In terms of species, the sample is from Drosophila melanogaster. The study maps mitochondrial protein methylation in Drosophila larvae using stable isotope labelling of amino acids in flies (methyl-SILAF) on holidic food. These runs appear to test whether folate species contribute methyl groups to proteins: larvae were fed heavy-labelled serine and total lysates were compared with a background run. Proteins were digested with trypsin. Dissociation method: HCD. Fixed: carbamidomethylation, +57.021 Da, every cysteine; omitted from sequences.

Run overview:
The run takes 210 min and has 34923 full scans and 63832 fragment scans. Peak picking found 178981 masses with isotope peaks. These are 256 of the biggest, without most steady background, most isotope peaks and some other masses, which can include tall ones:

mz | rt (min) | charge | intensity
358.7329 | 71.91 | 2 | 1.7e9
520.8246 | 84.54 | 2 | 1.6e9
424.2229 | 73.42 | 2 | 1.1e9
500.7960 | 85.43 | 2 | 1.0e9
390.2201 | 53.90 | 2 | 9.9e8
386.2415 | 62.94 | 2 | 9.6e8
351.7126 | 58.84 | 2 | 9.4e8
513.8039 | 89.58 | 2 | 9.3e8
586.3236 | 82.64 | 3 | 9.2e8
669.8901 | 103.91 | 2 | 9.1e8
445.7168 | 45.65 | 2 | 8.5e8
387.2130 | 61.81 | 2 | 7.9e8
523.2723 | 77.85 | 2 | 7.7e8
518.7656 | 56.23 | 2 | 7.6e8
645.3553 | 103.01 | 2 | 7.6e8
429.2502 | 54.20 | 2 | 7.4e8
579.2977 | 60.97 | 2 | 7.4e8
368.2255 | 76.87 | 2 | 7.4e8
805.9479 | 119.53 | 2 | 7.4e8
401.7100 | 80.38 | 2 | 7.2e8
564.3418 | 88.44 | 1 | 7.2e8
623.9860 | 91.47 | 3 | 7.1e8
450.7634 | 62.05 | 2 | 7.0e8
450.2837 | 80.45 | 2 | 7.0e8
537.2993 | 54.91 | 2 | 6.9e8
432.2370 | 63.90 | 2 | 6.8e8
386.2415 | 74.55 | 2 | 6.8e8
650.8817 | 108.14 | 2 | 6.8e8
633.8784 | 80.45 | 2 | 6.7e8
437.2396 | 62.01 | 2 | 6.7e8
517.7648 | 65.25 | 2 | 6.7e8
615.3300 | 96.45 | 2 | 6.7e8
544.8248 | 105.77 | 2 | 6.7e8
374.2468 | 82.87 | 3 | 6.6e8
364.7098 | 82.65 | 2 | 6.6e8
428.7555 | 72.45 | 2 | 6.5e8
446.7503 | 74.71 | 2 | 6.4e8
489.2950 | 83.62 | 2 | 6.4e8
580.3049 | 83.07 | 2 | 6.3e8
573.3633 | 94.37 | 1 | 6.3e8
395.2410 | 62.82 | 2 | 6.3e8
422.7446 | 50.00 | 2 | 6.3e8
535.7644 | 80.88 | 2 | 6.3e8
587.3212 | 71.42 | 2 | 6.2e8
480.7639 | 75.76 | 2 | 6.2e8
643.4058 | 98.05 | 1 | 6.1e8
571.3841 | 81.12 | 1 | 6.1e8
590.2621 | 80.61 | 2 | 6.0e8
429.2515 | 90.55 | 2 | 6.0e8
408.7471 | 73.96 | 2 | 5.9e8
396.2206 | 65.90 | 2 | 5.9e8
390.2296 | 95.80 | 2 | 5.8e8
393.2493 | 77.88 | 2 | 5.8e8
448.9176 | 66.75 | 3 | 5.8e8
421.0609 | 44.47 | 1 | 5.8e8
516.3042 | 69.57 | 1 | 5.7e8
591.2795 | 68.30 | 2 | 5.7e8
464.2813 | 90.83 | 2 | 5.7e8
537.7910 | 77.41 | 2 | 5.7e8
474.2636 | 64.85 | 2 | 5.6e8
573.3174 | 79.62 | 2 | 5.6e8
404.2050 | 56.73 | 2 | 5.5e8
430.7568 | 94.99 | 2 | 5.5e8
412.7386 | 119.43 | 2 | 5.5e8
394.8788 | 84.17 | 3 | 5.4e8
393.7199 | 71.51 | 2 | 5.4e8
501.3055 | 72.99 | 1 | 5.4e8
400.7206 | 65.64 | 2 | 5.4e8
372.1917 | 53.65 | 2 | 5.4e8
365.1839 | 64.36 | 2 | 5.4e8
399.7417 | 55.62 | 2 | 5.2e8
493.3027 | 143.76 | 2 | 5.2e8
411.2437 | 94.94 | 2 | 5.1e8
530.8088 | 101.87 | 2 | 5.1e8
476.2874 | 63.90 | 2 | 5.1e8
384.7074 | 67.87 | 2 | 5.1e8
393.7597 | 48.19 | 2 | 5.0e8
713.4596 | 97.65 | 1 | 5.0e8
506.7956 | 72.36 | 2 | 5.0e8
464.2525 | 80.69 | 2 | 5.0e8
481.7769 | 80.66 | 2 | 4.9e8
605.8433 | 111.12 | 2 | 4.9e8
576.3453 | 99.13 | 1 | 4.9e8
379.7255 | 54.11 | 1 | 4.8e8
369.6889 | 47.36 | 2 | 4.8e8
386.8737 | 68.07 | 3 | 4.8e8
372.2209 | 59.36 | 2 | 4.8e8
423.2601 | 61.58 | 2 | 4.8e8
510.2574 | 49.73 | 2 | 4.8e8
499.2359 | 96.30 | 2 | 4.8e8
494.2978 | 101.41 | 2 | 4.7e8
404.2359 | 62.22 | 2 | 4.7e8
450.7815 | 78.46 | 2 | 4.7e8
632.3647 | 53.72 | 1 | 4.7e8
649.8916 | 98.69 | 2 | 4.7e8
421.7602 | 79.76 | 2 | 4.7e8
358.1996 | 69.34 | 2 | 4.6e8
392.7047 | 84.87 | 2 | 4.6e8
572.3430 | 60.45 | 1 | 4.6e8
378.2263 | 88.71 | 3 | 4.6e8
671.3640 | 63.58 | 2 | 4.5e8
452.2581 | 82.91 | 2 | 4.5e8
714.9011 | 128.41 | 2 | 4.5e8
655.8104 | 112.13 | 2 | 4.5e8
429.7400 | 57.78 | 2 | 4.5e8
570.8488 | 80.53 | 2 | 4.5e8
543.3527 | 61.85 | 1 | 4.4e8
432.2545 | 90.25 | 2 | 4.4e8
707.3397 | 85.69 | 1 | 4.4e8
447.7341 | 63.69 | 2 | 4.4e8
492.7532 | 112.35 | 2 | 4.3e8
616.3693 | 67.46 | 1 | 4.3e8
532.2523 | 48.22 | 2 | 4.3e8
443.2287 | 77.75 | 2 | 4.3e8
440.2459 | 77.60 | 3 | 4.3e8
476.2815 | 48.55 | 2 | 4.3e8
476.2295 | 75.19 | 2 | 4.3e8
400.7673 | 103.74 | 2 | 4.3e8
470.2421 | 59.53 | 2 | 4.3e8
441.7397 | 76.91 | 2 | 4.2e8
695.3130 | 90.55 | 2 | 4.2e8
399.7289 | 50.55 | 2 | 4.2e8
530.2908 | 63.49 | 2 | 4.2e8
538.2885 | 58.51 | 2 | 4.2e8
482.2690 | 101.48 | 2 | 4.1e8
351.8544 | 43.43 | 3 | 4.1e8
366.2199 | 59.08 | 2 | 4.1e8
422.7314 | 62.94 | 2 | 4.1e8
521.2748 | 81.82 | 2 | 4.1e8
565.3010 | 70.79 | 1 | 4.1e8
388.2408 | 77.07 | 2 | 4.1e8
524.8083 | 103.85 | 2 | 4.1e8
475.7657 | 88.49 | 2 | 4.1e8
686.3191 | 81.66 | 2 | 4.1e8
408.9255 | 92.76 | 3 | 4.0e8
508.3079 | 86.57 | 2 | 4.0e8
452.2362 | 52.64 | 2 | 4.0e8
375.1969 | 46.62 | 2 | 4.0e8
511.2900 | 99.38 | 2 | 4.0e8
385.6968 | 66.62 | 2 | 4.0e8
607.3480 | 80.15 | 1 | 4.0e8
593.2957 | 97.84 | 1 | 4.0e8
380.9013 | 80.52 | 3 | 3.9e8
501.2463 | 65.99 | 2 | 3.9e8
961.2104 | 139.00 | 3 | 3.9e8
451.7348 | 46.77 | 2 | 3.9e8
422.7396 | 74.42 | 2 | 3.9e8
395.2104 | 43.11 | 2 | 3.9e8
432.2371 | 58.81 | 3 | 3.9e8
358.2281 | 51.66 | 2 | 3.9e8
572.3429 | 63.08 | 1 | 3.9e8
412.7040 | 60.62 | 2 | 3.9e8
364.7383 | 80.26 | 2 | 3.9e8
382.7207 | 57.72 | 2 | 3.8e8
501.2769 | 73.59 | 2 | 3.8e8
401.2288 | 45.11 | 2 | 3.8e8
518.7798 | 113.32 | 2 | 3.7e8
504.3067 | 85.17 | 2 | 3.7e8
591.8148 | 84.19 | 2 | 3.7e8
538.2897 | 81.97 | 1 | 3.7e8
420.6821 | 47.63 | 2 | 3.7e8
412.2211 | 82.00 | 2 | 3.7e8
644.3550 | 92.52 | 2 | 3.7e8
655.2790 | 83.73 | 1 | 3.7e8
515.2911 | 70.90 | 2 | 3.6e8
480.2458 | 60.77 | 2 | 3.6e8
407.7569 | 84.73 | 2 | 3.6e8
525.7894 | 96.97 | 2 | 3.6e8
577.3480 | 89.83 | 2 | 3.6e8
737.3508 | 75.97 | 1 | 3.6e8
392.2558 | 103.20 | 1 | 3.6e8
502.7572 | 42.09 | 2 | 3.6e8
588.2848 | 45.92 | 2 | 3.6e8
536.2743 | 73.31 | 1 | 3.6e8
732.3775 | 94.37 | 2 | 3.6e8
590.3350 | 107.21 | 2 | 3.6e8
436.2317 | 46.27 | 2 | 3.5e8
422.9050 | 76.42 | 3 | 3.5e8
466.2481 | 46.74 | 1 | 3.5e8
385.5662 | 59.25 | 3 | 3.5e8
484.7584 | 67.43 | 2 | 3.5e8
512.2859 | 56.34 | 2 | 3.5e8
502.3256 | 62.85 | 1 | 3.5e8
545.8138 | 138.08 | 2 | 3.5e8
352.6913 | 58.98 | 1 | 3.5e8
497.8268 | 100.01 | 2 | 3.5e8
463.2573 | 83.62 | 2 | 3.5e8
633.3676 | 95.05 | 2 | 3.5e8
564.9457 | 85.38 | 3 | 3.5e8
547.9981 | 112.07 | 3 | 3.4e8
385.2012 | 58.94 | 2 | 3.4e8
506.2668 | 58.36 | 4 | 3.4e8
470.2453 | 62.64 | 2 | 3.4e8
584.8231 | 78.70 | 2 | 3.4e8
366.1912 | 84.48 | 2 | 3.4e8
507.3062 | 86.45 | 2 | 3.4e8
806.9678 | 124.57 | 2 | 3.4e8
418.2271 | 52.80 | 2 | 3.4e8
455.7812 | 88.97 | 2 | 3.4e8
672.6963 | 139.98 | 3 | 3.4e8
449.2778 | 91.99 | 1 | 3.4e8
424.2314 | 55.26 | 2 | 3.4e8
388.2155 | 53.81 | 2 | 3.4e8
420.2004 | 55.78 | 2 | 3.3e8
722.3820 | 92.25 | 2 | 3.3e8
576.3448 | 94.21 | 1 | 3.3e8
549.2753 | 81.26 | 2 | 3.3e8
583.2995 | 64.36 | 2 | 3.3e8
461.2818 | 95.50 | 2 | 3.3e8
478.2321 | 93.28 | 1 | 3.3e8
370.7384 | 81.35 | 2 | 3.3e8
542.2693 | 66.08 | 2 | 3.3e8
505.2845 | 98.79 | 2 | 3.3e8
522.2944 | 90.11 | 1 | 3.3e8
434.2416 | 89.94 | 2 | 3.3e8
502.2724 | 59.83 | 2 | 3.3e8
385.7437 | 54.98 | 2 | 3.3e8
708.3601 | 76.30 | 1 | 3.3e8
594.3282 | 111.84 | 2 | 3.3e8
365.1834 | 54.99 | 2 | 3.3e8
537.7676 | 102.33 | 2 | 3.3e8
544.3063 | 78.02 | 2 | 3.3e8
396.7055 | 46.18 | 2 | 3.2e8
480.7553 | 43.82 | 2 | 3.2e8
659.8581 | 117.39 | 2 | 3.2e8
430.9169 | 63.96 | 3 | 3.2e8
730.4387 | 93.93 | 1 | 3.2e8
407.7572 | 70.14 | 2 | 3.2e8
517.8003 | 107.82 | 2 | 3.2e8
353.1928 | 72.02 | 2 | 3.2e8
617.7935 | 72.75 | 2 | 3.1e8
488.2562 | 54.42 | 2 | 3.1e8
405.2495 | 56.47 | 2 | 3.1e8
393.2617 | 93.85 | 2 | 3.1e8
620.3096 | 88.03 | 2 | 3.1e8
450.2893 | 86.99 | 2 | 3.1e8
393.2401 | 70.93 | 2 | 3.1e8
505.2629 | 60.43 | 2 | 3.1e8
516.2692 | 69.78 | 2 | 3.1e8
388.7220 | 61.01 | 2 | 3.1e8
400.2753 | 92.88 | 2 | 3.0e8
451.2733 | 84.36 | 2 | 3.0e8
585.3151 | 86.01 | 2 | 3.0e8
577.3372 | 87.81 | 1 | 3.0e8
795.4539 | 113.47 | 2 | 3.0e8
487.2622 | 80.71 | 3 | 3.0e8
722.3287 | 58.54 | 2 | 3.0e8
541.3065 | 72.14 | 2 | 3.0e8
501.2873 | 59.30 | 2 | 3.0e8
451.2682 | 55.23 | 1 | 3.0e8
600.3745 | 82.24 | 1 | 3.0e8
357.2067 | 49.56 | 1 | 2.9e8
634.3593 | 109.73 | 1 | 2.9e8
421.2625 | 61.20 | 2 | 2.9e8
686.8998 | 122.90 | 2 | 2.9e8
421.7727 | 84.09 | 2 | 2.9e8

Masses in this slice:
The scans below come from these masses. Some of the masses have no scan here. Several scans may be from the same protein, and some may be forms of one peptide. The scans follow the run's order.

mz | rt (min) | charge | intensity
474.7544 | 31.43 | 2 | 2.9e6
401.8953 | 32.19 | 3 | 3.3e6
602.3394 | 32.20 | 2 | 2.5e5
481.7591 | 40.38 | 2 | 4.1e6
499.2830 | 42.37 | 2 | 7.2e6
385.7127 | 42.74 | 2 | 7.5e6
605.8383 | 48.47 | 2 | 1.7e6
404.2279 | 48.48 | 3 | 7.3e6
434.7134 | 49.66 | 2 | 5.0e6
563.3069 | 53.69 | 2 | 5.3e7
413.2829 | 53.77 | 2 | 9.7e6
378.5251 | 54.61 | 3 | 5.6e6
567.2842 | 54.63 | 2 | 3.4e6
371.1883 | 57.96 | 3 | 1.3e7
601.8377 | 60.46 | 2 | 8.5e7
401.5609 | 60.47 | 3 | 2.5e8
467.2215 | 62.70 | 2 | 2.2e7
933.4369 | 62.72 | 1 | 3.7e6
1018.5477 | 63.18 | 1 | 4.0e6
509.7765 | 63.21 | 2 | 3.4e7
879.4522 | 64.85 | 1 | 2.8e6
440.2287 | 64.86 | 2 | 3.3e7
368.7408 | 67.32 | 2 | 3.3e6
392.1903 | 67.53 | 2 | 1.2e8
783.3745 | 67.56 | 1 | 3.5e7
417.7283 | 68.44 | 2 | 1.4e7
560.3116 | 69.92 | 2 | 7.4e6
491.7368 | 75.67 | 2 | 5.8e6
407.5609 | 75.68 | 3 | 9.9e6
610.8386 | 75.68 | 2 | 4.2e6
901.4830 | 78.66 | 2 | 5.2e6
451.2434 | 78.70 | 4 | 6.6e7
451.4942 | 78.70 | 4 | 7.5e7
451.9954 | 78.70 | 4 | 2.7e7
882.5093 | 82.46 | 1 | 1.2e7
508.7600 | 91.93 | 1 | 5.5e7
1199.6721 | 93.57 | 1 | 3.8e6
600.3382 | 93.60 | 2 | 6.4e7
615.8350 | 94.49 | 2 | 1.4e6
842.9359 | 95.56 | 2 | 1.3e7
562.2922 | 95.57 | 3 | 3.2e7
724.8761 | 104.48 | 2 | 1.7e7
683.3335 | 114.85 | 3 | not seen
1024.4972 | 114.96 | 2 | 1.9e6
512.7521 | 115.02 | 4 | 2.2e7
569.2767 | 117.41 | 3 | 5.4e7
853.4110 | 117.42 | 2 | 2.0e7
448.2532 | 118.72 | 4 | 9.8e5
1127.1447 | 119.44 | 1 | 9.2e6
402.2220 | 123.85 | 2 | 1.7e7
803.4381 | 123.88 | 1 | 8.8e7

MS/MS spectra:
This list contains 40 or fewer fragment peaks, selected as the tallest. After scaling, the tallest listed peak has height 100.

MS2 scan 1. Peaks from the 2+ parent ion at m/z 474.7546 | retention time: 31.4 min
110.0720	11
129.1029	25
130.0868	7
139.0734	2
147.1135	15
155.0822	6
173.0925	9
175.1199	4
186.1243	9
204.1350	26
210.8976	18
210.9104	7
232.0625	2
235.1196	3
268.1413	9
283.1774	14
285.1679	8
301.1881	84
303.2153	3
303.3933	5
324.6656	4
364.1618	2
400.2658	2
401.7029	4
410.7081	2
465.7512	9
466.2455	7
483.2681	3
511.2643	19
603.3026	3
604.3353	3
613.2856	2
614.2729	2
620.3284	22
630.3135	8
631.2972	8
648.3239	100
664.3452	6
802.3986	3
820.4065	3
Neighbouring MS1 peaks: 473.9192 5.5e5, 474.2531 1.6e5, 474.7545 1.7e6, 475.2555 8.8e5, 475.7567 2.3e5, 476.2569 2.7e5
Peptide: QRPEHPGK
Probability: 99%
Also possible: -
Peak assignments: 147.11: y1, 204.14: y2, 301.19: y3, 664.35: y6, 285.17: b2, 511.26: b4, 648.32: b5, 324.67: b5++, 802.40: b7, 401.70: b7++, 129.10: y1-H2O, 130.09: y1-NH3, 186.12: y2-H2O, 283.18: y3-H2O, 268.14: b2-NH3, 630.31: b5-H2O, 631.30: b5-NH3, 483.27: a4, 620.33: a5, 465.75: precursor-H2O++, 466.25: precursor-NH3++, 155.08: internal PG, 235.12: internal HP, 364.16: internal PEH, 110.07: Imm-H

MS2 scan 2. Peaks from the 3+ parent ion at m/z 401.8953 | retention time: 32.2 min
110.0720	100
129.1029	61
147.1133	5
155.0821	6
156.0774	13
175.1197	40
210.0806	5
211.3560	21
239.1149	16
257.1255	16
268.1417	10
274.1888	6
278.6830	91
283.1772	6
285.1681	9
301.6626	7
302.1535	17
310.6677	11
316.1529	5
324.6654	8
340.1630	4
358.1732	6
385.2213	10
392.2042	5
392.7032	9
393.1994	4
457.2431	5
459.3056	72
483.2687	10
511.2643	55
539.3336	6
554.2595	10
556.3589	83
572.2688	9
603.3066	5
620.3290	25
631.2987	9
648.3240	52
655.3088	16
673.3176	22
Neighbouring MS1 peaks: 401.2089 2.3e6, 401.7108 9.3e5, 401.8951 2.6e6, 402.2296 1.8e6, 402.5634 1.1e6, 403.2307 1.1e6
Against scan 1, this peptide measures about 255.17 Da heavier. The peaks in common include scan 1's b2, b4, b5 and b5++. Shifted by that mass: that scan's y2 to 459.31 (y4 here), y3 to 556.36 (y5 here).
Peptide: QRPEHPGKVR
Probability: 99%
Also possible: -
Peak assignments: 175.12: y1, 274.19: y2, 459.31: y4, 556.36: y5, 278.68: y5++, 285.17: b2, 511.26: b4, 648.32: b5, 324.67: b5++, 539.33: y5-NH3, 268.14: b2-NH3, 631.30: b5-NH3, 316.15: b5-NH3++, 483.27: a4, 620.33: a5, 155.08: internal PG, 283.18: internal PGK, 110.07: Imm-H

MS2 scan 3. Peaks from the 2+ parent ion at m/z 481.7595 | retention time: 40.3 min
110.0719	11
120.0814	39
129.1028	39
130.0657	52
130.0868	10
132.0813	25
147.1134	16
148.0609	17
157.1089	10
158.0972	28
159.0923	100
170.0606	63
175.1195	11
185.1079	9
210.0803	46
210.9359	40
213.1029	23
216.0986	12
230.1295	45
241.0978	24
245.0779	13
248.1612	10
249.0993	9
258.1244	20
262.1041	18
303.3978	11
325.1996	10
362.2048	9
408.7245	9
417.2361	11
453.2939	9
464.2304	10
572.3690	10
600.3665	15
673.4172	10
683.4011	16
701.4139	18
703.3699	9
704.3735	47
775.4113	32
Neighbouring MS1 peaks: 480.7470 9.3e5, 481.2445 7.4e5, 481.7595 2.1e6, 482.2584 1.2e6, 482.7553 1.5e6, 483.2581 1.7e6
Peptide: RPAKFTNE
Probability: 99%
Also possible: -
Peak assignments: 148.06: y1, 262.10: y2, 325.20: b3, 453.29: b4, 600.37: b5, 701.41: b6, 245.08: y2-NH3, 683.40: b6-H2O, 572.37: a5, 673.42: a6, 120.08: Imm-F

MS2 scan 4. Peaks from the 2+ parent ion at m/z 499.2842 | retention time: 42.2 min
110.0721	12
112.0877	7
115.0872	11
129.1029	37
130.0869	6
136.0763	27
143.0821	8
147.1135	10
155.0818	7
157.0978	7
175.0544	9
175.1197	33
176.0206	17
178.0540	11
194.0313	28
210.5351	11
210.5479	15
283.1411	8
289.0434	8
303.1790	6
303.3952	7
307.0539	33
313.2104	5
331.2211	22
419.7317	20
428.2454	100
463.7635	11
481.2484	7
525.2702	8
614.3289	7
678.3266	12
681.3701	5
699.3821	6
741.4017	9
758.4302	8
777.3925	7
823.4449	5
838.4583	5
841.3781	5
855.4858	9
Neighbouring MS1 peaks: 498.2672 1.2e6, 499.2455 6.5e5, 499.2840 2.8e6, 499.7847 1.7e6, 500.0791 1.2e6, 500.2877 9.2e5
Peptide: AAPGGAIERR
Probability: 99%
Also possible: -
Peak assignments: 175.12: y1, 331.22: y2, 758.43: y7, 855.49: y8, 428.25: y8++, 463.76: y9++, 143.08: b2, 823.44: b9, 313.21: y2-H2O, 741.40: y7-NH3, 838.46: y8-NH3, 419.73: y8-NH3++, 115.09: a2, 155.08: internal PG, 283.14: internal APGG, 525.27: internal PGGAIE, 112.09: Imm-R-NH3

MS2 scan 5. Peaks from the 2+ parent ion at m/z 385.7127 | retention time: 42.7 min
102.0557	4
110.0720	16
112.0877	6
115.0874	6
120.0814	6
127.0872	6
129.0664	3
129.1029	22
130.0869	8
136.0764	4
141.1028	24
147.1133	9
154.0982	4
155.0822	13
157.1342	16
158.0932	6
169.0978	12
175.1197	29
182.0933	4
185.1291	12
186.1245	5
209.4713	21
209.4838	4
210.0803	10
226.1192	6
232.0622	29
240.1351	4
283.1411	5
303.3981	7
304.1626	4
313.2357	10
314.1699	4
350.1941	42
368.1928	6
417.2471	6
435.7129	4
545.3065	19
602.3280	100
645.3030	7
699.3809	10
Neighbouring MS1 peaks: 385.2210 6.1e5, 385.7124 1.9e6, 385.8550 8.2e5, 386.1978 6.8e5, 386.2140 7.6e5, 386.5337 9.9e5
Peptide: APGGAIER
Probability: 99%
Also possible: -
Peak assignments: 175.12: y1, 304.16: y2, 417.25: y3, 545.31: y5, 602.33: y6, 699.38: y7, 350.19: y7++, 169.10: b2, 226.12: b3, 283.14: b4, 158.09: y1-NH3, 141.10: a2, 127.09: internal PG-CO, 129.07: internal GA, 155.08: internal PG, 157.13: internal AI-CO, 185.13: internal AI, 314.17: internal AIE, 102.06: Imm-E, 112.09: Imm-R-NH3

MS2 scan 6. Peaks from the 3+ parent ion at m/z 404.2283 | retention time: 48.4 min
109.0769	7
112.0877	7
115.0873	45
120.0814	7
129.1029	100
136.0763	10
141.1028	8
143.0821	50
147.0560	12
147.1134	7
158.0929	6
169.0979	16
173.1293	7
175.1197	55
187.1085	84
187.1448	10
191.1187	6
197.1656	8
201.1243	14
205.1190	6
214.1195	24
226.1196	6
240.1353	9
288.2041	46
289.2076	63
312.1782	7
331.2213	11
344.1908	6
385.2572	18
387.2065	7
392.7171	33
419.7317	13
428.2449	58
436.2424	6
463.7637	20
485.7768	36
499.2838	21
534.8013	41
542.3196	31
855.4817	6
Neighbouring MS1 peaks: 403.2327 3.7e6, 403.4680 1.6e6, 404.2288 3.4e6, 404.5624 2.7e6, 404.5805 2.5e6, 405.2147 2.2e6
Relative to scan 4, this peptide measures about 213.11 Da heavier. Shared peaks include scan 4's b2, y1, y2, y8, y8++ and y9++.
Peptide: AAAAAPGGAIERR
Probability: 99%
Also possible: -
Peak assignments: 175.12: y1, 331.22: y2, 855.48: y8, 428.24: y8++, 463.76: y9++, 499.28: y10++, 534.80: y11++, 143.08: b2, 214.12: b3, 158.09: y1-NH3, 419.73: y8-NH3++, 115.09: a2, 226.12: internal APG, 240.14: internal AAP, 112.09: Imm-R-NH3

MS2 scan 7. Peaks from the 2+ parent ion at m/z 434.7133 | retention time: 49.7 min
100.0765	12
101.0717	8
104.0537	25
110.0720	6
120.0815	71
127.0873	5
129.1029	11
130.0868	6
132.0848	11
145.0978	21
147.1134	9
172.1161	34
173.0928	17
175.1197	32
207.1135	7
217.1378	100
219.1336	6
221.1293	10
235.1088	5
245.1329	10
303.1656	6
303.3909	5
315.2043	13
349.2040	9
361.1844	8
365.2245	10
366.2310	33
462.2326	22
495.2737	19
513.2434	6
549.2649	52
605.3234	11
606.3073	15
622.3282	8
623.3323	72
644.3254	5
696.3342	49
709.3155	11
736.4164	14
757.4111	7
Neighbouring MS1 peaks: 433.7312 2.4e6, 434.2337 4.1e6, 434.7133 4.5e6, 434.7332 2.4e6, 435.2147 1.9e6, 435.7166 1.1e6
Peptide: ATFSTADR
Probability: 99%
Also possible: -
Peak assignments: 175.12: y1, 361.18: y3, 462.23: y4, 549.26: y5, 696.33: y6, 173.09: b2, 145.10: a2, 120.08: Imm-F

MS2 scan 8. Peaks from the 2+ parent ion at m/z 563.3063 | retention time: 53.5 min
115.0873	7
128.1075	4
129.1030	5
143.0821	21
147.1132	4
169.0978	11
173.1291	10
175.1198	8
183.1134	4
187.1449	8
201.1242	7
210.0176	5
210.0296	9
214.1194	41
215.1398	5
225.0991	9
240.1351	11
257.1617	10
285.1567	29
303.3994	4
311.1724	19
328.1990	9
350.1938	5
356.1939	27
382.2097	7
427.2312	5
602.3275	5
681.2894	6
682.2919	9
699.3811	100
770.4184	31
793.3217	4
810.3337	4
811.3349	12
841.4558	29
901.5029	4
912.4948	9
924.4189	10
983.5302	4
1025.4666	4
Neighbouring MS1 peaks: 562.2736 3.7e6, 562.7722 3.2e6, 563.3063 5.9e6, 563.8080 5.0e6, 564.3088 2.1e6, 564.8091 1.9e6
Relative to scan 5, the neutral mass is about 355.19 Da heavier. Recurring here: that scan's y1, y6, y7 and y7++.
Peptide: AAAAAAPGGAIER
Probability: 99%
Also possible: -
Peak assignments: 175.12: y1, 602.33: y6, 699.38: y7, 350.19: y7++, 770.42: y8, 841.46: y9, 912.49: y10, 983.53: y11, 143.08: b2, 214.12: b3, 285.16: b4, 356.19: b5, 427.23: b6, 115.09: a2, 257.16: a4, 328.20: a5, 169.10: internal AP, 240.14: internal AAP, 311.17: internal AAAP

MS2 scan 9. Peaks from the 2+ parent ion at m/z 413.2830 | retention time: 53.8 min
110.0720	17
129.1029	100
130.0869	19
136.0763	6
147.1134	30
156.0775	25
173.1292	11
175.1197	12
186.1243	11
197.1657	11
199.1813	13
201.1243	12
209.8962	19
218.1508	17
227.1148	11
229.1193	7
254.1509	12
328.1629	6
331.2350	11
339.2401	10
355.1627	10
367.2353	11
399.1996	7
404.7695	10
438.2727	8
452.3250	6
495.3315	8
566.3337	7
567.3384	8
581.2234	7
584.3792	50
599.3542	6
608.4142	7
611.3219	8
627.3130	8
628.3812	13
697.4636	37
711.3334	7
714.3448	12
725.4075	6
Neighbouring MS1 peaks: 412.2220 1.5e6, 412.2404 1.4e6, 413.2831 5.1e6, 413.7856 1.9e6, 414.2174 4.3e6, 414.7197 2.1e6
Peptide: KLGPVIAK
Probability: 90%
Also possible: -
Peak assignments: 147.11: y1, 218.15: y2, 331.24: y3, 584.38: y6, 697.46: y7, 495.33: b5, 608.41: b6, 129.10: y1-H2O, 130.09: y1-NH3, 201.12: y2-NH3, 404.77: precursor-NH3++, 254.15: internal GPV, 367.24: internal LGPV

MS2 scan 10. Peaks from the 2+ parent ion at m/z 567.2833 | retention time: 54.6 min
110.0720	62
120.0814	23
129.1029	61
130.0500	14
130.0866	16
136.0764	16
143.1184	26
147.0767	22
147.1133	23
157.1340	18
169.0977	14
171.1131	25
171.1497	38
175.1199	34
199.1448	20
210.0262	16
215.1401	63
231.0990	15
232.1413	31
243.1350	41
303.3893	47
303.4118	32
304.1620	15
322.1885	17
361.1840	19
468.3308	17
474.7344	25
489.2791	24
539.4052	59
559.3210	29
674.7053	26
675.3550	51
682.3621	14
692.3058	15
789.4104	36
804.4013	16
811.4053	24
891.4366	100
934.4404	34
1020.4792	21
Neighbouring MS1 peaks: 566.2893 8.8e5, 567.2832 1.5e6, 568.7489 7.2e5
Peptide: IESEWKEGR
Probability: 99%
Also possible: -
Peak assignments: 175.12: y1, 232.14: y2, 361.18: y3, 489.28: y4, 675.36: y5, 804.40: y6, 891.44: y7, 1020.48: y8, 243.14: b2, 215.14: a2

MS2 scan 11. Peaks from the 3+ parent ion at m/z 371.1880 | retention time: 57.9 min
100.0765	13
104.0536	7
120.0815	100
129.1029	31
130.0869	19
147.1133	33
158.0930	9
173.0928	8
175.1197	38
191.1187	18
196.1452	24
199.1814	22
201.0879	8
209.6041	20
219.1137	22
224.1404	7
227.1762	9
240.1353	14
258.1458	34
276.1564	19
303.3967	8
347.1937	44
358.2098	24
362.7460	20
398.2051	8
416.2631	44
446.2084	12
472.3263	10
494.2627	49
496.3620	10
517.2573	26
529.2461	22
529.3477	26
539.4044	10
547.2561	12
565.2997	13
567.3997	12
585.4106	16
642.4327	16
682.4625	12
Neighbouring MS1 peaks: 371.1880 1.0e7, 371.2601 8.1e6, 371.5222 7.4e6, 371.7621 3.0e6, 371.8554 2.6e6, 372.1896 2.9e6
Peptide: KEGMTAFAEK
Probability: 99%
Also possible: -
Peak assignments: 147.11: y1, 276.16: y2, 347.19: y3, 494.26: y4, 565.30: y5, 258.15: b2, 446.21: b4, 547.26: b5, 129.10: y1-H2O, 130.09: y1-NH3, 240.14: b2-H2O, 529.25: b5-H2O, 173.09: internal TA, 191.12: internal AF-CO, 201.09: internal AE, 219.11: internal AF, 104.05: Imm-M, 120.08: Imm-F

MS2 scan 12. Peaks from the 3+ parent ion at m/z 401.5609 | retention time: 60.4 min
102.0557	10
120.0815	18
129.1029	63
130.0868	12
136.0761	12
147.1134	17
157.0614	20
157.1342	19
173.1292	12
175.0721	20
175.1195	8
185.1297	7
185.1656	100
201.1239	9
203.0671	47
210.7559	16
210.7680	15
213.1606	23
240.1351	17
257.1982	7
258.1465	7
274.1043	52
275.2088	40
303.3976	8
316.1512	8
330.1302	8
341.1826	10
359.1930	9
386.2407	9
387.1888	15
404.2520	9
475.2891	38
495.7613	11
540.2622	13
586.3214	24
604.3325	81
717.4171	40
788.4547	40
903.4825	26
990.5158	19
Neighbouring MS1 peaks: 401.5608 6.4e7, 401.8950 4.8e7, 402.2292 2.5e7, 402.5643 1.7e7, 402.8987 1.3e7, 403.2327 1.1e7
Peptide: VLSDAIEAEKK
Probability: 99%
Also possible: -
Peak assignments: 147.11: y1, 275.21: y2, 404.25: y3, 475.29: y4, 604.33: y5, 717.42: y6, 788.45: y7, 903.48: y8, 990.52: y9, 495.76: y9++, 213.16: b2, 129.10: y1-H2O, 130.09: y1-NH3, 257.20: y2-H2O, 386.24: y3-H2O, 586.32: y5-H2O, 185.17: a2, 157.13: internal AI-CO, 173.13: internal LS-CO, 175.07: internal SD-CO, 185.13: internal AI, 201.12: internal LS, 203.07: internal SD, 240.14: internal EK-H2O, 258.15: internal EK, 274.10: internal SDA, 316.15: internal LSD, 330.13: internal EAE, 387.19: internal LSDA, 102.06: Imm-E

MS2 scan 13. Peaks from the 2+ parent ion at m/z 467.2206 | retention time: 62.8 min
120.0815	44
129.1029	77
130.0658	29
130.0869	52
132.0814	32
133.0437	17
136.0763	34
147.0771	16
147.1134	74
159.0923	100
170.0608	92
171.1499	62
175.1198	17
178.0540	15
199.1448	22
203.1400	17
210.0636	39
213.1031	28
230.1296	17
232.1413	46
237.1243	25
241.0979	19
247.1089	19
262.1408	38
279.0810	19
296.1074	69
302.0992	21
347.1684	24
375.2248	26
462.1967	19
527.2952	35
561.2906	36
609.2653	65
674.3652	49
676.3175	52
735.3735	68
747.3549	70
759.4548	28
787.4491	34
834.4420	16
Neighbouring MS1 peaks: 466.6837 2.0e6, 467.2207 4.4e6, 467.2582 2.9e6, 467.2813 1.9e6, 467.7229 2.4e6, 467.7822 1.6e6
Peptide: WADGEIDK
Probability: 99%
Also possible: -
Peak assignments: 147.11: y1, 262.14: y2, 375.22: y3, 561.29: y5, 676.32: y6, 747.35: y7, 129.10: y1-H2O, 130.09: y1-NH3, 230.13: a2, 302.10: internal DGE, 159.09: Imm-W

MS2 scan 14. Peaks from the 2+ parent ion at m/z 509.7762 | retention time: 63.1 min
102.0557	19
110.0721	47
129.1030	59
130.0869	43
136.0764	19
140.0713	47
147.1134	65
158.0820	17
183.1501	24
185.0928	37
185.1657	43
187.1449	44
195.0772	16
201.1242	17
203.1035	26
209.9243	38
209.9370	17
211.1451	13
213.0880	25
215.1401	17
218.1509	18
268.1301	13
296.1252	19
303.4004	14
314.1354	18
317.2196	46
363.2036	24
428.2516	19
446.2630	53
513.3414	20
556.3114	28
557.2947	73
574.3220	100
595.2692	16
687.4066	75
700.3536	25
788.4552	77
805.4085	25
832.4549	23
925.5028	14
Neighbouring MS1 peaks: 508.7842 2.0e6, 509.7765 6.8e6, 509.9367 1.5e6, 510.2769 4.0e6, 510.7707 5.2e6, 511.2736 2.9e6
Peptide: ETTLQEGLK
Probability: 99%
Also possible: -
Peak assignments: 147.11: y1, 317.22: y3, 446.26: y4, 574.32: y5, 687.41: y6, 788.46: y7, 129.10: y1-H2O, 130.09: y1-NH3, 428.25: y4-H2O, 556.31: y5-H2O, 557.29: y5-NH3, 213.09: b2-H2O, 314.14: b3-H2O, 102.06: a1, 203.10: a2, 187.14: internal TL-CO, 215.14: internal TL

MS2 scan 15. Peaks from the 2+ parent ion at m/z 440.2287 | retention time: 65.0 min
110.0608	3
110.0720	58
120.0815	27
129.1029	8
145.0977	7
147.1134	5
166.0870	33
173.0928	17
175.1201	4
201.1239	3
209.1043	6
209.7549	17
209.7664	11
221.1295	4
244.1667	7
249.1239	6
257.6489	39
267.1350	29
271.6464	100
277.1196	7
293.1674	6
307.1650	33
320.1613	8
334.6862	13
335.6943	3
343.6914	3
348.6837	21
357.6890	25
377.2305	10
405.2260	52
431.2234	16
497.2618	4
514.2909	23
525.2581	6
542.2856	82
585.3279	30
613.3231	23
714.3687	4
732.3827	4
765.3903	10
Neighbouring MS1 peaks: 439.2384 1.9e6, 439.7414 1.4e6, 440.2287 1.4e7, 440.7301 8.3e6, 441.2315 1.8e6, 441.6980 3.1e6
Peptide: RTFHATF
Probability: 85%
Also possible: -
Peak assignments: 166.09: y1, 267.14: y2, 405.23: b3, 542.29: b4, 271.65: b4++, 613.32: b5, 307.17: b5++, 714.37: b6, 357.69: b6++, 249.12: y2-H2O, 320.16: y3-H2O, 525.26: b4-NH3, 348.68: b6-H2O++, 377.23: a3, 514.29: a4, 585.33: a5, 431.22: precursor-H2O++, 145.10: internal AT-CO, 173.09: internal AT, 209.10: internal HA, 110.07: Imm-H, 120.08: Imm-F

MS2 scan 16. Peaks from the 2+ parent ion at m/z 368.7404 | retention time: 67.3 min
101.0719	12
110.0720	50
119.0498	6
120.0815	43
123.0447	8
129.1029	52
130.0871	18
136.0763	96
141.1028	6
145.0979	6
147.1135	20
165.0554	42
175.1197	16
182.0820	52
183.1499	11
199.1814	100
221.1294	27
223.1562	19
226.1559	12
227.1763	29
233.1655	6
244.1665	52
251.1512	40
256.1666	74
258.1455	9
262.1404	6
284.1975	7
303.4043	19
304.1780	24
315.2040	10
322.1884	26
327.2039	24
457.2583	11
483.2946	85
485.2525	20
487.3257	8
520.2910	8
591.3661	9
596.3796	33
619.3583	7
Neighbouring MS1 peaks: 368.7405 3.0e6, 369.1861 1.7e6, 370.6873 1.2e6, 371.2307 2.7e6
Peptide: none found

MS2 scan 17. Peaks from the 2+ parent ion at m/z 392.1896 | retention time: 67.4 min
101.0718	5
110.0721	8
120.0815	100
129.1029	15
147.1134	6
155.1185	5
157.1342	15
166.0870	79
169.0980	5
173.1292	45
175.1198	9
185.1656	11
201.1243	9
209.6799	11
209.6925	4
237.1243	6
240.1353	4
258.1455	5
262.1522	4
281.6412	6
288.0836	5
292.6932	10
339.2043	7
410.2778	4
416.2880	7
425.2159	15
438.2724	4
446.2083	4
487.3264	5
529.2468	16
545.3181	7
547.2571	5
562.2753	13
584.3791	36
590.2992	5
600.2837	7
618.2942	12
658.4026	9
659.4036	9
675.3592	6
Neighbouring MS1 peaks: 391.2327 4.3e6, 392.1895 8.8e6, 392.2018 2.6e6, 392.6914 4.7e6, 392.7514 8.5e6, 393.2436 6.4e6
Relative to scan 11, this peptide measures about 328.18 Da lighter. Recurring here: that scan's b2, b4 and b5. Moved by the same mass: scan 11's y4 to 166.09 (y1 here), y5 to 237.12 (y2 here).
Peptide: KEGMTAF
Probability: 95%
Also possible: -
Peak assignments: 166.09: y1, 237.12: y2, 258.15: b2, 446.21: b4, 547.26: b5, 618.29: b6, 240.14: b2-H2O, 529.25: b5-H2O, 600.28: b6-H2O, 590.30: a6, 120.08: Imm-F

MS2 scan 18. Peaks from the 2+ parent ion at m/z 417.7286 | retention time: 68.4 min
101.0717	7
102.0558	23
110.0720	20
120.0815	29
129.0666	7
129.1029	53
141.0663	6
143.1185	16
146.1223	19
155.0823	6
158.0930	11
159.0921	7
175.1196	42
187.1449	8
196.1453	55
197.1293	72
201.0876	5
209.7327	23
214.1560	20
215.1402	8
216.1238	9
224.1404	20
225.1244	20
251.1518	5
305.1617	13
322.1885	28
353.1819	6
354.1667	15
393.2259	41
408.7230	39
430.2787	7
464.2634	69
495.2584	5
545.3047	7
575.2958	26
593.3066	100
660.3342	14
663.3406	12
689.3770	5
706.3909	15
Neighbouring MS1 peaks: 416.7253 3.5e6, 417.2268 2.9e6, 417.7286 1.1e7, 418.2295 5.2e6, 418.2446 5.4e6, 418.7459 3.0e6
Peptide: QLEAAFR
Probability: 99%
Also possible: -
Peak assignments: 175.12: y1, 322.19: y2, 393.23: y3, 464.26: y4, 593.31: y5, 706.39: y6, 660.33: b6, 158.09: y1-NH3, 305.16: y2-NH3, 575.30: y5-H2O, 224.14: b2-H2O, 225.12: b2-NH3, 353.18: b3-H2O, 354.17: b3-NH3, 495.26: b5-H2O, 101.07: a1, 214.16: a2, 408.72: precursor-H2O++, 201.09: internal EA, 102.06: Imm-E, 120.08: Imm-F

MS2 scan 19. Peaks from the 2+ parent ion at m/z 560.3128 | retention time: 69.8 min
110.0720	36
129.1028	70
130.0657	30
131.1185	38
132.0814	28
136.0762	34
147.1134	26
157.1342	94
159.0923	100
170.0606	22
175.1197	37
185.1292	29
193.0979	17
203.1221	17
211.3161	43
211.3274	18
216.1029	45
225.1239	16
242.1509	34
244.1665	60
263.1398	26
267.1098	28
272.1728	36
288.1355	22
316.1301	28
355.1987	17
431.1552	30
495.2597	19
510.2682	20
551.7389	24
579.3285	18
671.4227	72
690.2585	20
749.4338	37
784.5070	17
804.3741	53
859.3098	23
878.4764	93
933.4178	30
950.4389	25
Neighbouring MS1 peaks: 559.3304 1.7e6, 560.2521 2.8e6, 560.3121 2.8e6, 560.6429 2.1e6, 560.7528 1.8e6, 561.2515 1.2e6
Peptide: LQEGLKFER
Probability: 99%
Also possible: -
Peak assignments: 175.12: y1, 579.33: y4, 749.43: y6, 878.48: y7, 242.15: b2, 495.26: y8-NH3++, 225.12: b2-NH3

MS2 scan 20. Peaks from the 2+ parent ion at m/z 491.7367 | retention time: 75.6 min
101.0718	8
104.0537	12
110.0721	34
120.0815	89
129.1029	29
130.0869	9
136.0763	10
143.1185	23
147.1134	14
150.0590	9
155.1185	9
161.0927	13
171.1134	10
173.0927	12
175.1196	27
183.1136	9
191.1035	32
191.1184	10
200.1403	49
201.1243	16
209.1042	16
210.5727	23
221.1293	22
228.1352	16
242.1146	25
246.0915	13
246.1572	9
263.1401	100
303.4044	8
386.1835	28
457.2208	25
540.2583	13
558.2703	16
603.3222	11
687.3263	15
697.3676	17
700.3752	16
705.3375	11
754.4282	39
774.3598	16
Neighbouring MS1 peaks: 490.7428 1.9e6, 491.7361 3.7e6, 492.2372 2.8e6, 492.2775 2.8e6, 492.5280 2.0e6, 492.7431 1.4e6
Peptide: TFHATFSTA
Probability: 99%
Also possible: -
Peak assignments: 191.10: y2, 386.18: b3, 457.22: b4, 558.27: b5, 705.34: b6, 173.09: y2-H2O, 540.26: b5-H2O, 687.33: b6-H2O, 774.36: b7-H2O, 221.13: a2, 110.07: Imm-H, 120.08: Imm-F

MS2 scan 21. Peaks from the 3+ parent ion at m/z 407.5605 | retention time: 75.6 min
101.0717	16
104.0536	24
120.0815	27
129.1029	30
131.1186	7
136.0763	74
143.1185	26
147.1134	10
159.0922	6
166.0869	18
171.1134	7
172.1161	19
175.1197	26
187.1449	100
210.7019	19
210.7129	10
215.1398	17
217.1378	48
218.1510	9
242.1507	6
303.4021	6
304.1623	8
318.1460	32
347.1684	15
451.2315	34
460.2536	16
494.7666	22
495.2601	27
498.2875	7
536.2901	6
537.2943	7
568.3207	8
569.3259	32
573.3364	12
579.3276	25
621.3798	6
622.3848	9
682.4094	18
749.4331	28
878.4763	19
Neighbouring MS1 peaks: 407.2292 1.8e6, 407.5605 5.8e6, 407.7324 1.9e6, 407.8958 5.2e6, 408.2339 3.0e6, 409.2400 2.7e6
Relative to scan 19, the neutral mass is about 101.05 Da heavier. The peaks in common include scan 19's y1, y4, y6 and y7.
Peptide: TLQEGLKFER
Probability: 99%
Also possible: -
Peak assignments: 175.12: y1, 304.16: y2, 451.23: y3, 579.33: y4, 749.43: y6, 878.48: y7, 215.14: b2, 494.77: y8-H2O++, 495.26: y8-NH3++, 187.14: a2, 101.07: Imm-Q, 120.08: Imm-F

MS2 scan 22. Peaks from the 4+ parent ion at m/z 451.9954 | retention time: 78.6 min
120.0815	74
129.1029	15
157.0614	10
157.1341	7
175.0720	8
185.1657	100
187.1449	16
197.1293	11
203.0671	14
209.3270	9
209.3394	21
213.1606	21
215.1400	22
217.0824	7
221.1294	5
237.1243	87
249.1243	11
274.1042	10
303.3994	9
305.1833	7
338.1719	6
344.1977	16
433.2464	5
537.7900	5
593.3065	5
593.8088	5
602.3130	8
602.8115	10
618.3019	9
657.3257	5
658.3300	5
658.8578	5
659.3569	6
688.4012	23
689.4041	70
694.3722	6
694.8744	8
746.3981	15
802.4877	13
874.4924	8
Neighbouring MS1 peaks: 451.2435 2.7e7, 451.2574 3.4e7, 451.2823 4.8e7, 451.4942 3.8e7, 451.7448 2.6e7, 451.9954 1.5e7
Peptide: VLSDAIEAEKKEQWR picked at isotope +3
Probability: 99%
Also possible: -
Peak assignments: 618.30: y4, 746.40: y5, 874.49: y6, 537.79: y8++, 602.31: y9++, 658.86: y10++, 694.37: y11++, 213.16: b2, 593.31: y9-H2O++, 185.17: a2, 274.10: internal SDA, 593.81: y9-H2O++ isotope, 602.81: y9++ isotope, 659.36: y10++ isotope, 694.87: y11++ isotope

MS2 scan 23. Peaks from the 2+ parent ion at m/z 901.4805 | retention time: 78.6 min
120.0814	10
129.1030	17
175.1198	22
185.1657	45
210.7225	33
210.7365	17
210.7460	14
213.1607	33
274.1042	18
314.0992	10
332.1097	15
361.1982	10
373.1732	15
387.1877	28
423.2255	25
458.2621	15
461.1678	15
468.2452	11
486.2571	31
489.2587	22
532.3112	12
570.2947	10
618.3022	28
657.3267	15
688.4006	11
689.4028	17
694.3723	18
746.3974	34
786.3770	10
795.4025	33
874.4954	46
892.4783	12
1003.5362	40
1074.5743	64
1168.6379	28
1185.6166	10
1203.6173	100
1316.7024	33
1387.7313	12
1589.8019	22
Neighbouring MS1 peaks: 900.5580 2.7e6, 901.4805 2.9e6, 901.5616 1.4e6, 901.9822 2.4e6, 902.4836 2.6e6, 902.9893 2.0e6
Compared with scan 12, this peptide measures about 599.29 Da heavier. Recurring here: that scan's b2. Shifted by that mass: that scan's y1 to 746.40 (y5 here), y2 to 874.50 (y6 here), y3 to 1003.54 (y7 here), y4 to 1074.57 (y8 here), y5 to 1203.62 (y9 here).
Peptide: VLSDAIEAEKKEQWR
Probability: 99%
Also possible: -
Peak assignments: 175.12: y1, 361.20: y2, 489.26: y3, 618.30: y4, 746.40: y5, 874.50: y6, 1003.54: y7, 1074.57: y8, 1203.62: y9, 1316.70: y10, 1387.73: y11, 694.37: y11++, 1589.80: y13, 795.40: y13++, 213.16: b2, 486.26: b5, 1185.62: y9-H2O, 468.25: b5-H2O, 185.17: a2, 458.26: a5, 892.48: precursor-H2O++, 274.10: internal SDA, 387.19: internal LSDA

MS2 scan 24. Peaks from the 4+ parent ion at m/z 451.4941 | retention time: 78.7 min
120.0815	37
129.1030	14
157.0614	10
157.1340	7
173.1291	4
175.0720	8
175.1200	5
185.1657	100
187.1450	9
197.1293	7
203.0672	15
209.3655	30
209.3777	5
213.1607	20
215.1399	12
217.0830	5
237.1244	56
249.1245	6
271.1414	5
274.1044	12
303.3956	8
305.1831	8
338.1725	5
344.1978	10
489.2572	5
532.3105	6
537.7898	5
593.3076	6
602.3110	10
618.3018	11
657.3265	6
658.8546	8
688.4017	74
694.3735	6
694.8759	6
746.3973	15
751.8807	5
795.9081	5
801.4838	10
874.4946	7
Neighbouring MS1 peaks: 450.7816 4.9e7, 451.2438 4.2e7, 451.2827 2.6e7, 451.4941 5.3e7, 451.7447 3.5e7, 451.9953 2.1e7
Peptide: VLSDAIEAEKKEQWR picked at isotope +1
Probability: 99%
Also possible: -
Peak assignments: 175.12: y1, 489.26: y3, 618.30: y4, 746.40: y5, 874.49: y6, 537.79: y8++, 602.31: y9++, 658.85: y10++, 694.37: y11++, 751.88: y12++, 213.16: b2, 593.31: y9-H2O++, 185.17: a2, 274.10: internal SDA, 694.88: y11++ isotope

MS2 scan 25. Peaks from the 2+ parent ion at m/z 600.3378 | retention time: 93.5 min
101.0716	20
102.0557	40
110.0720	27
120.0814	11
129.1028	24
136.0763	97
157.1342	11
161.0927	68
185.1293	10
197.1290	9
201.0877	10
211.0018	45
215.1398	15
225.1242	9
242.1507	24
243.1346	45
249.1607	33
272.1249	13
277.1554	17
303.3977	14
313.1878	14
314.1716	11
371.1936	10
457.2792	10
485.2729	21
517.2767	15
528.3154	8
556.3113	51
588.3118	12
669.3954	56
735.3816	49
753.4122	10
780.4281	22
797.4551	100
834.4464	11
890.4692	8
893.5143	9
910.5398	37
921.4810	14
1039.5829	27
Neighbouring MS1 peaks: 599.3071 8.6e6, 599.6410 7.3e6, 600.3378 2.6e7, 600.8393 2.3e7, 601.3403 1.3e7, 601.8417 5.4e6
Peptide: KENIALQLEAA
Probability: 99%
Also possible: -
Peak assignments: 161.09: y2, 485.27: b4, 556.31: b5, 669.40: b6, 797.46: b7, 910.54: b8, 1039.58: b9, 272.12: y3-H2O, 780.43: b7-NH3, 893.51: b8-NH3, 457.28: a4, 528.32: a5, 313.19: internal ALQ, 314.17: internal LEA, 371.19: internal QLE, 101.07: Imm-Q, 102.06: Imm-E

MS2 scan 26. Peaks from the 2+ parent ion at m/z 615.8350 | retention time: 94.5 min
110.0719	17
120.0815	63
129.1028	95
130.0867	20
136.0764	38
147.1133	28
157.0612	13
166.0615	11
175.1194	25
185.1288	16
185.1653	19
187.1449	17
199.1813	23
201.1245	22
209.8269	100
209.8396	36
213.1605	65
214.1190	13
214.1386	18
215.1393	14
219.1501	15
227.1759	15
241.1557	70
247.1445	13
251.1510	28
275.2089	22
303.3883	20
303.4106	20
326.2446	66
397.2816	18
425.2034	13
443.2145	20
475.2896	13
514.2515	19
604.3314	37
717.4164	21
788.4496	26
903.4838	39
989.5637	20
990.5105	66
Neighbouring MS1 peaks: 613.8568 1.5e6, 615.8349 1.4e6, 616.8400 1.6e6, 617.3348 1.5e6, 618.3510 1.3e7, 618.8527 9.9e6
Against scan 12, this peptide measures about 27.99 Da heavier. Recurring here: scan 12's y1, y2, y4, y5, y6, y7, y8 and y9. Shifted by that mass: that scan's b2 to 241.16.
Peptide: [Formyl]-VLSDAIEAEKK
Probability: 85%
Also possible: -
Peak assignments: 147.11: y1, 275.21: y2, 475.29: y4, 604.33: y5, 717.42: y6, 788.45: y7, 903.48: y8, 990.51: y9, 241.16: b2, 443.21: b4, 514.25: b5, 129.10: y1-H2O, 130.09: y1-NH3, 425.20: b4-H2O, 213.16: a2

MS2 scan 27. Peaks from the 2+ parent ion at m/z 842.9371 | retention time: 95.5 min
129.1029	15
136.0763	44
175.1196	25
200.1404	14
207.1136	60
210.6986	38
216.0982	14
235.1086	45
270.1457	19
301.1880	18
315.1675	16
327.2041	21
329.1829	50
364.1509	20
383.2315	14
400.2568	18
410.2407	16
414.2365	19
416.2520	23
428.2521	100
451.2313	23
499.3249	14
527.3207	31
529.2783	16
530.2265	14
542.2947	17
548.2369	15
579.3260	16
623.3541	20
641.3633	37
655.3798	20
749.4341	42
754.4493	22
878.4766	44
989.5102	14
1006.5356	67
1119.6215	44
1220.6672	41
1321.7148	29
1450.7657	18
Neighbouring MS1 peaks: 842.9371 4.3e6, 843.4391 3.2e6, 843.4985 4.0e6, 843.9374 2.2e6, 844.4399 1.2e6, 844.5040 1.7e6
Compared with scan 21, this peptide measures about 464.20 Da heavier. Recurring here: scan 21's y1, y3, y4, y6 and y7.
Peptide: AYETTLQEGLKFER
Probability: 99%
Also possible: -
Peak assignments: 175.12: y1, 451.23: y3, 579.33: y4, 749.43: y6, 878.48: y7, 1006.54: y8, 1119.62: y9, 1220.67: y10, 1321.71: y11, 1450.77: y12, 235.11: b2, 364.15: b3, 989.51: y8-NH3, 548.24: b5-H2O, 207.11: a2, 428.25: internal EGLK, 136.08: Imm-Y

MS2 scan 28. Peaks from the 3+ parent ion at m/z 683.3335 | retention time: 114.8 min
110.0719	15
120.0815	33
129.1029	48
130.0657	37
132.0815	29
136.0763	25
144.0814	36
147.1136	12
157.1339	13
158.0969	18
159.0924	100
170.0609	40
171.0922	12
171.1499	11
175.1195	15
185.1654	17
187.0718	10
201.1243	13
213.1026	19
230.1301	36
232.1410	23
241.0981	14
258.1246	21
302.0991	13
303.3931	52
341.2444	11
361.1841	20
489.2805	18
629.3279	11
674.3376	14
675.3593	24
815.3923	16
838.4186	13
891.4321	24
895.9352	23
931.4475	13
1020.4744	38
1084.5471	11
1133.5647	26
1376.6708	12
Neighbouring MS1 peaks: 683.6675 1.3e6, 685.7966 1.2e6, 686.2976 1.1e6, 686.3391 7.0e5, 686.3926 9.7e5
Compared with scan 10, the neutral mass is about 914.43 Da heavier. The peaks in common include that scan's y1, y2, y3, y4, y5, y7 and y8.
Peptide: WADGEIDKIESEWKEGR
Probability: 99%
Also possible: -
Peak assignments: 175.12: y1, 232.14: y2, 361.18: y3, 489.28: y4, 675.36: y5, 891.43: y7, 1020.47: y8, 1133.56: y9, 1376.67: y11, 838.42: y14++, 895.94: y15++, 931.45: y16++, 258.12: b2, 230.13: a2, 187.07: internal AD, 302.10: internal DGE, 159.09: Imm-W

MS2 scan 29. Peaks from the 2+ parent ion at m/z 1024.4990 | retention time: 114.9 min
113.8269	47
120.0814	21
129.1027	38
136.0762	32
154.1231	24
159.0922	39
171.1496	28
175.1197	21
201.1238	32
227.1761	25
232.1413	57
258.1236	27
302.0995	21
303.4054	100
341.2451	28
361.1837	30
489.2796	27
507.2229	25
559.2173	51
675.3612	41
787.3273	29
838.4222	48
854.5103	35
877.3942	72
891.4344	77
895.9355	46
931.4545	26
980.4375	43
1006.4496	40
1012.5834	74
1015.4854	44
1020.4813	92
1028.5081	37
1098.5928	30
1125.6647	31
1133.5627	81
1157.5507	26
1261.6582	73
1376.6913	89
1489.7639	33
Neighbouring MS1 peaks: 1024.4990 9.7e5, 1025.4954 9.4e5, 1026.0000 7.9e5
The same neutral mass as scan 28, in a different charge state and at about the same time. The peaks in common include that scan's y5, y7, y8, y9, y11, y14++, y15++ and y16++.
Peptide: WADGEIDKIESEWKEGR
Probability: 99%
Also possible: -
Peak assignments: 175.12: y1, 232.14: y2, 361.18: y3, 489.28: y4, 675.36: y5, 891.43: y7, 1020.48: y8, 1133.56: y9, 1261.66: y10, 1376.69: y11, 1489.76: y12, 838.42: y14++, 895.94: y15++, 931.45: y16++, 258.12: b2, 559.22: b5, 787.33: b7, 1028.51: b9, 1157.55: b10, 1015.49: precursor-H2O++, 302.10: internal DGE, 159.09: Imm-W

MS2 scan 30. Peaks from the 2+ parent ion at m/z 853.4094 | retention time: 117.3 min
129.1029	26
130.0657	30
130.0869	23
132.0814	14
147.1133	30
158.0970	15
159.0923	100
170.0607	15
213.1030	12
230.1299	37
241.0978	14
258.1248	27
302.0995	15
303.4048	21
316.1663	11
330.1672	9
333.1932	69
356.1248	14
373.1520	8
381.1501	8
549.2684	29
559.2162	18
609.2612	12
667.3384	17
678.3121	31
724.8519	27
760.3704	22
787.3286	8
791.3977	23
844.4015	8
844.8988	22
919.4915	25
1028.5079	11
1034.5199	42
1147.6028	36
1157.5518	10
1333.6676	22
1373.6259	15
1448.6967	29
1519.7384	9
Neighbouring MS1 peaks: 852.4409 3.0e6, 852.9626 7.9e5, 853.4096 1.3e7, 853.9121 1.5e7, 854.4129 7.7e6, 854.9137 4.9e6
Relative to scan 28, the neutral mass is about 342.17 Da lighter. Recurring here: scan 28's b2. Shifted by that mass: that scan's y5 to 333.19 (y2 here), y7 to 549.27 (y4 here), y8 to 678.31 (y5 here), y9 to 791.40 (y6 here), y11 to 1034.52 (y8 here).
Peptide: WADGEIDKIESEWK
Probability: 99%
Also possible: -
Peak assignments: 147.11: y1, 333.19: y2, 549.27: y4, 678.31: y5, 791.40: y6, 919.49: y7, 1034.52: y8, 1147.60: y9, 1333.67: y11, 667.34: y11++, 1448.70: y12, 724.85: y12++, 1519.74: y13, 760.37: y13++, 258.12: b2, 373.15: b3, 559.22: b5, 787.33: b7, 1028.51: b9, 1157.55: b10, 1373.63: b12, 129.10: y1-H2O, 130.09: y1-NH3, 316.17: y2-NH3, 230.13: a2, 844.40: precursor-H2O++, 844.90: precursor-NH3++, 302.10: internal DGE, 330.17: internal IES, 159.09: Imm-W

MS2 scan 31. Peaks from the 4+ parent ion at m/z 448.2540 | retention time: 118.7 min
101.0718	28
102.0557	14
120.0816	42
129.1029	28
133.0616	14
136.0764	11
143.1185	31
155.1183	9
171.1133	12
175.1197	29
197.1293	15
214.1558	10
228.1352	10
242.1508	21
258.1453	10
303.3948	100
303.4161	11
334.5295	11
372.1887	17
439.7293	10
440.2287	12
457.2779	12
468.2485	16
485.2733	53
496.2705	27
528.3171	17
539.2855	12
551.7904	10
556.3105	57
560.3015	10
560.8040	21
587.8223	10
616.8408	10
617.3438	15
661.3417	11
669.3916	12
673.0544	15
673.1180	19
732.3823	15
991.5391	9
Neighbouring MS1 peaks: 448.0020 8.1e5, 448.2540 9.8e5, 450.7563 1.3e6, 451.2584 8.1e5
Peptide: KENIALQLEAAFRER picked at isotope +2
Probability: 99%
Also possible: -
Peak assignments: 175.12: y1, 439.73: y7++, 991.54: y8, 496.27: y8++, 560.30: y9++, 616.84: y10++, 258.15: b2, 372.19: b3, 485.27: b4, 556.31: b5, 669.39: b6, 661.34: y5-NH3, 732.38: y6-NH3, 551.79: y9-NH3++, 468.25: b4-NH3, 539.29: b5-NH3, 457.28: a4, 528.32: a5, 214.16: internal LQ-CO, 228.14: internal NI, 242.15: internal LQ, 101.07: Imm-Q, 102.06: Imm-E, 120.08: Imm-F, 440.23: y7++ isotope, 560.80: y9++ isotope, 617.34: y10++ isotope

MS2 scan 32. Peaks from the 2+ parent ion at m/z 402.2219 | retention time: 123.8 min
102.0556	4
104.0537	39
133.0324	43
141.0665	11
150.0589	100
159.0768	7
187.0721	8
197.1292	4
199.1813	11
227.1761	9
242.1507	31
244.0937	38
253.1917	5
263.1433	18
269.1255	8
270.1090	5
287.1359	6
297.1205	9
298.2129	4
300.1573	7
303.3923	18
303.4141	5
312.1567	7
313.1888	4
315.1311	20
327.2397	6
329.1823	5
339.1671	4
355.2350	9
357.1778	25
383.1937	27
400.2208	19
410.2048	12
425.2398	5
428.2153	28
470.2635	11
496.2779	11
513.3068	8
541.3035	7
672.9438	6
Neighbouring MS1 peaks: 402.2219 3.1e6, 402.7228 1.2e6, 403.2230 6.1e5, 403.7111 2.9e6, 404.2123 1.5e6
Peptide: ADGALLLM
Probability: 99%
Also possible: -
Peak assignments: 150.06: y1, 263.14: y2, 187.07: b2, 244.09: b3, 315.13: b4, 428.22: b5, 541.30: b6, 297.12: b4-H2O, 410.20: b5-H2O, 159.08: a2, 287.14: a4, 400.22: a5, 513.31: a6, 199.18: internal LL-CO, 227.18: internal LL, 242.15: internal GAL, 298.21: internal ALL, 355.24: internal GALL, 357.18: internal DGAL, 104.05: Imm-M

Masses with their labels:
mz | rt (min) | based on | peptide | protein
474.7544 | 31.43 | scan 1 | QRPEHPGK | ATPsynB
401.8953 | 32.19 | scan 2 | QRPEHPGKVR | ATPsynB
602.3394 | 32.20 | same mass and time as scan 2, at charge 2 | QRPEHPGKVR | ATPsynB
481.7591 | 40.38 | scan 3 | RPAKFTNE | Echs1
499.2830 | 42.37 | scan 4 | AAPGGAIERR | ATPsynB
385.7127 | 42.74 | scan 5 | APGGAIER | ATPsynB
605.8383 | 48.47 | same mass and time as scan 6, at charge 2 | AAAAAPGGAIERR | ATPsynB
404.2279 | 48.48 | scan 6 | AAAAAPGGAIERR | ATPsynB
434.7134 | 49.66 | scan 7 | ATFSTADR | Echs1
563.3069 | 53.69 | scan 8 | AAAAAAPGGAIER | ATPsynB
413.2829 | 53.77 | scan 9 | KLGPVIAK | ATPsynB
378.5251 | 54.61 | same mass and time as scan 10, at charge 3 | IESEWKEGR | ATPsynB
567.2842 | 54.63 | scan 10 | IESEWKEGR | ATPsynB
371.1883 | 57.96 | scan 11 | KEGMTAFAEK | Echs1
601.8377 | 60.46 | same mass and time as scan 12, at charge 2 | VLSDAIEAEKK | ATPsynB
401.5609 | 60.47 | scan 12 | VLSDAIEAEKK | ATPsynB
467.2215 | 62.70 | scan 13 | WADGEIDK | ATPsynB
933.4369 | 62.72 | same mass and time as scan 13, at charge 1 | WADGEIDK | ATPsynB
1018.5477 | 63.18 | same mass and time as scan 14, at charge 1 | ETTLQEGLK | Echs1
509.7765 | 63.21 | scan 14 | ETTLQEGLK | Echs1
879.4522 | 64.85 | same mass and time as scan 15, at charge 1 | RTFHATF | Echs1
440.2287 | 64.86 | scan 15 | RTFHATF | Echs1
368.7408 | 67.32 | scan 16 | no label | -
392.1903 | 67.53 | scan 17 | KEGMTAF | Echs1
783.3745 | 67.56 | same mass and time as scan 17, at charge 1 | KEGMTAF | Echs1
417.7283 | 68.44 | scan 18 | QLEAAFR | ATPsynB
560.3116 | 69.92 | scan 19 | LQEGLKFER | Echs1
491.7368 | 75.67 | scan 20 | TFHATFSTA | Echs1
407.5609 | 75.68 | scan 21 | TLQEGLKFER | Echs1
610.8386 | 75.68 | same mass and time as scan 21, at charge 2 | TLQEGLKFER | Echs1
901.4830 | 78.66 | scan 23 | VLSDAIEAEKKEQWR | ATPsynB
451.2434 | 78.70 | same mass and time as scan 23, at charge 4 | VLSDAIEAEKKEQWR | ATPsynB
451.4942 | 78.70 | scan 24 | VLSDAIEAEKKEQWR picked at isotope +1 | ATPsynB
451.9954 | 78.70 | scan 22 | VLSDAIEAEKKEQWR picked at isotope +3 | ATPsynB
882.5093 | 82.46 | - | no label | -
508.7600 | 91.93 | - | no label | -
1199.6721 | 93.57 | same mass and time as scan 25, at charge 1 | KENIALQLEAA | ATPsynB
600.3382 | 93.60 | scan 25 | KENIALQLEAA | ATPsynB
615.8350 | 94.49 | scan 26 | [Formyl]-VLSDAIEAEKK | ATPsynB
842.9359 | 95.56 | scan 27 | AYETTLQEGLKFER | Echs1
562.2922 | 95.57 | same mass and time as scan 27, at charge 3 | AYETTLQEGLKFER | Echs1
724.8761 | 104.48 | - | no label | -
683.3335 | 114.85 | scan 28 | WADGEIDKIESEWKEGR | ATPsynB
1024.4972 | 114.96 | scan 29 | WADGEIDKIESEWKEGR | ATPsynB
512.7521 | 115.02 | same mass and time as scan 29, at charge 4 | WADGEIDKIESEWKEGR | ATPsynB
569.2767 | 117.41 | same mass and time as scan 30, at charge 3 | WADGEIDKIESEWK | ATPsynB
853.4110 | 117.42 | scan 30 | WADGEIDKIESEWK | ATPsynB
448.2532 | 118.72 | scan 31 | KENIALQLEAAFRER picked at isotope +2 | ATPsynB
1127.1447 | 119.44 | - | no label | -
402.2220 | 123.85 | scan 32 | ADGALLLM | ATPsynB
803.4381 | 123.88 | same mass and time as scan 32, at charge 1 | ADGALLLM | ATPsynB

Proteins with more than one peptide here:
- Scans 1, 2, 4, 5, 6, 8, 9, 10, 12, 13, 18, 22, 23, 24, 25, 26, 28, 29, 30, 31 and 32: 17 peptides of ATP synthase subunit b, mitochondrial (ATPsynB, Q94516). These scans cover residues 22-45, 105-129, 135-157 and 161-175 of its 243 residues.
- Scans 3, 7, 11, 14, 15, 17, 19, 20, 21 and 27: 10 peptides of Probable enoyl-CoA hydratase, mitochondrial (Echs1, Q7JR58). These scans cover residues 252-295 of its 295 residues.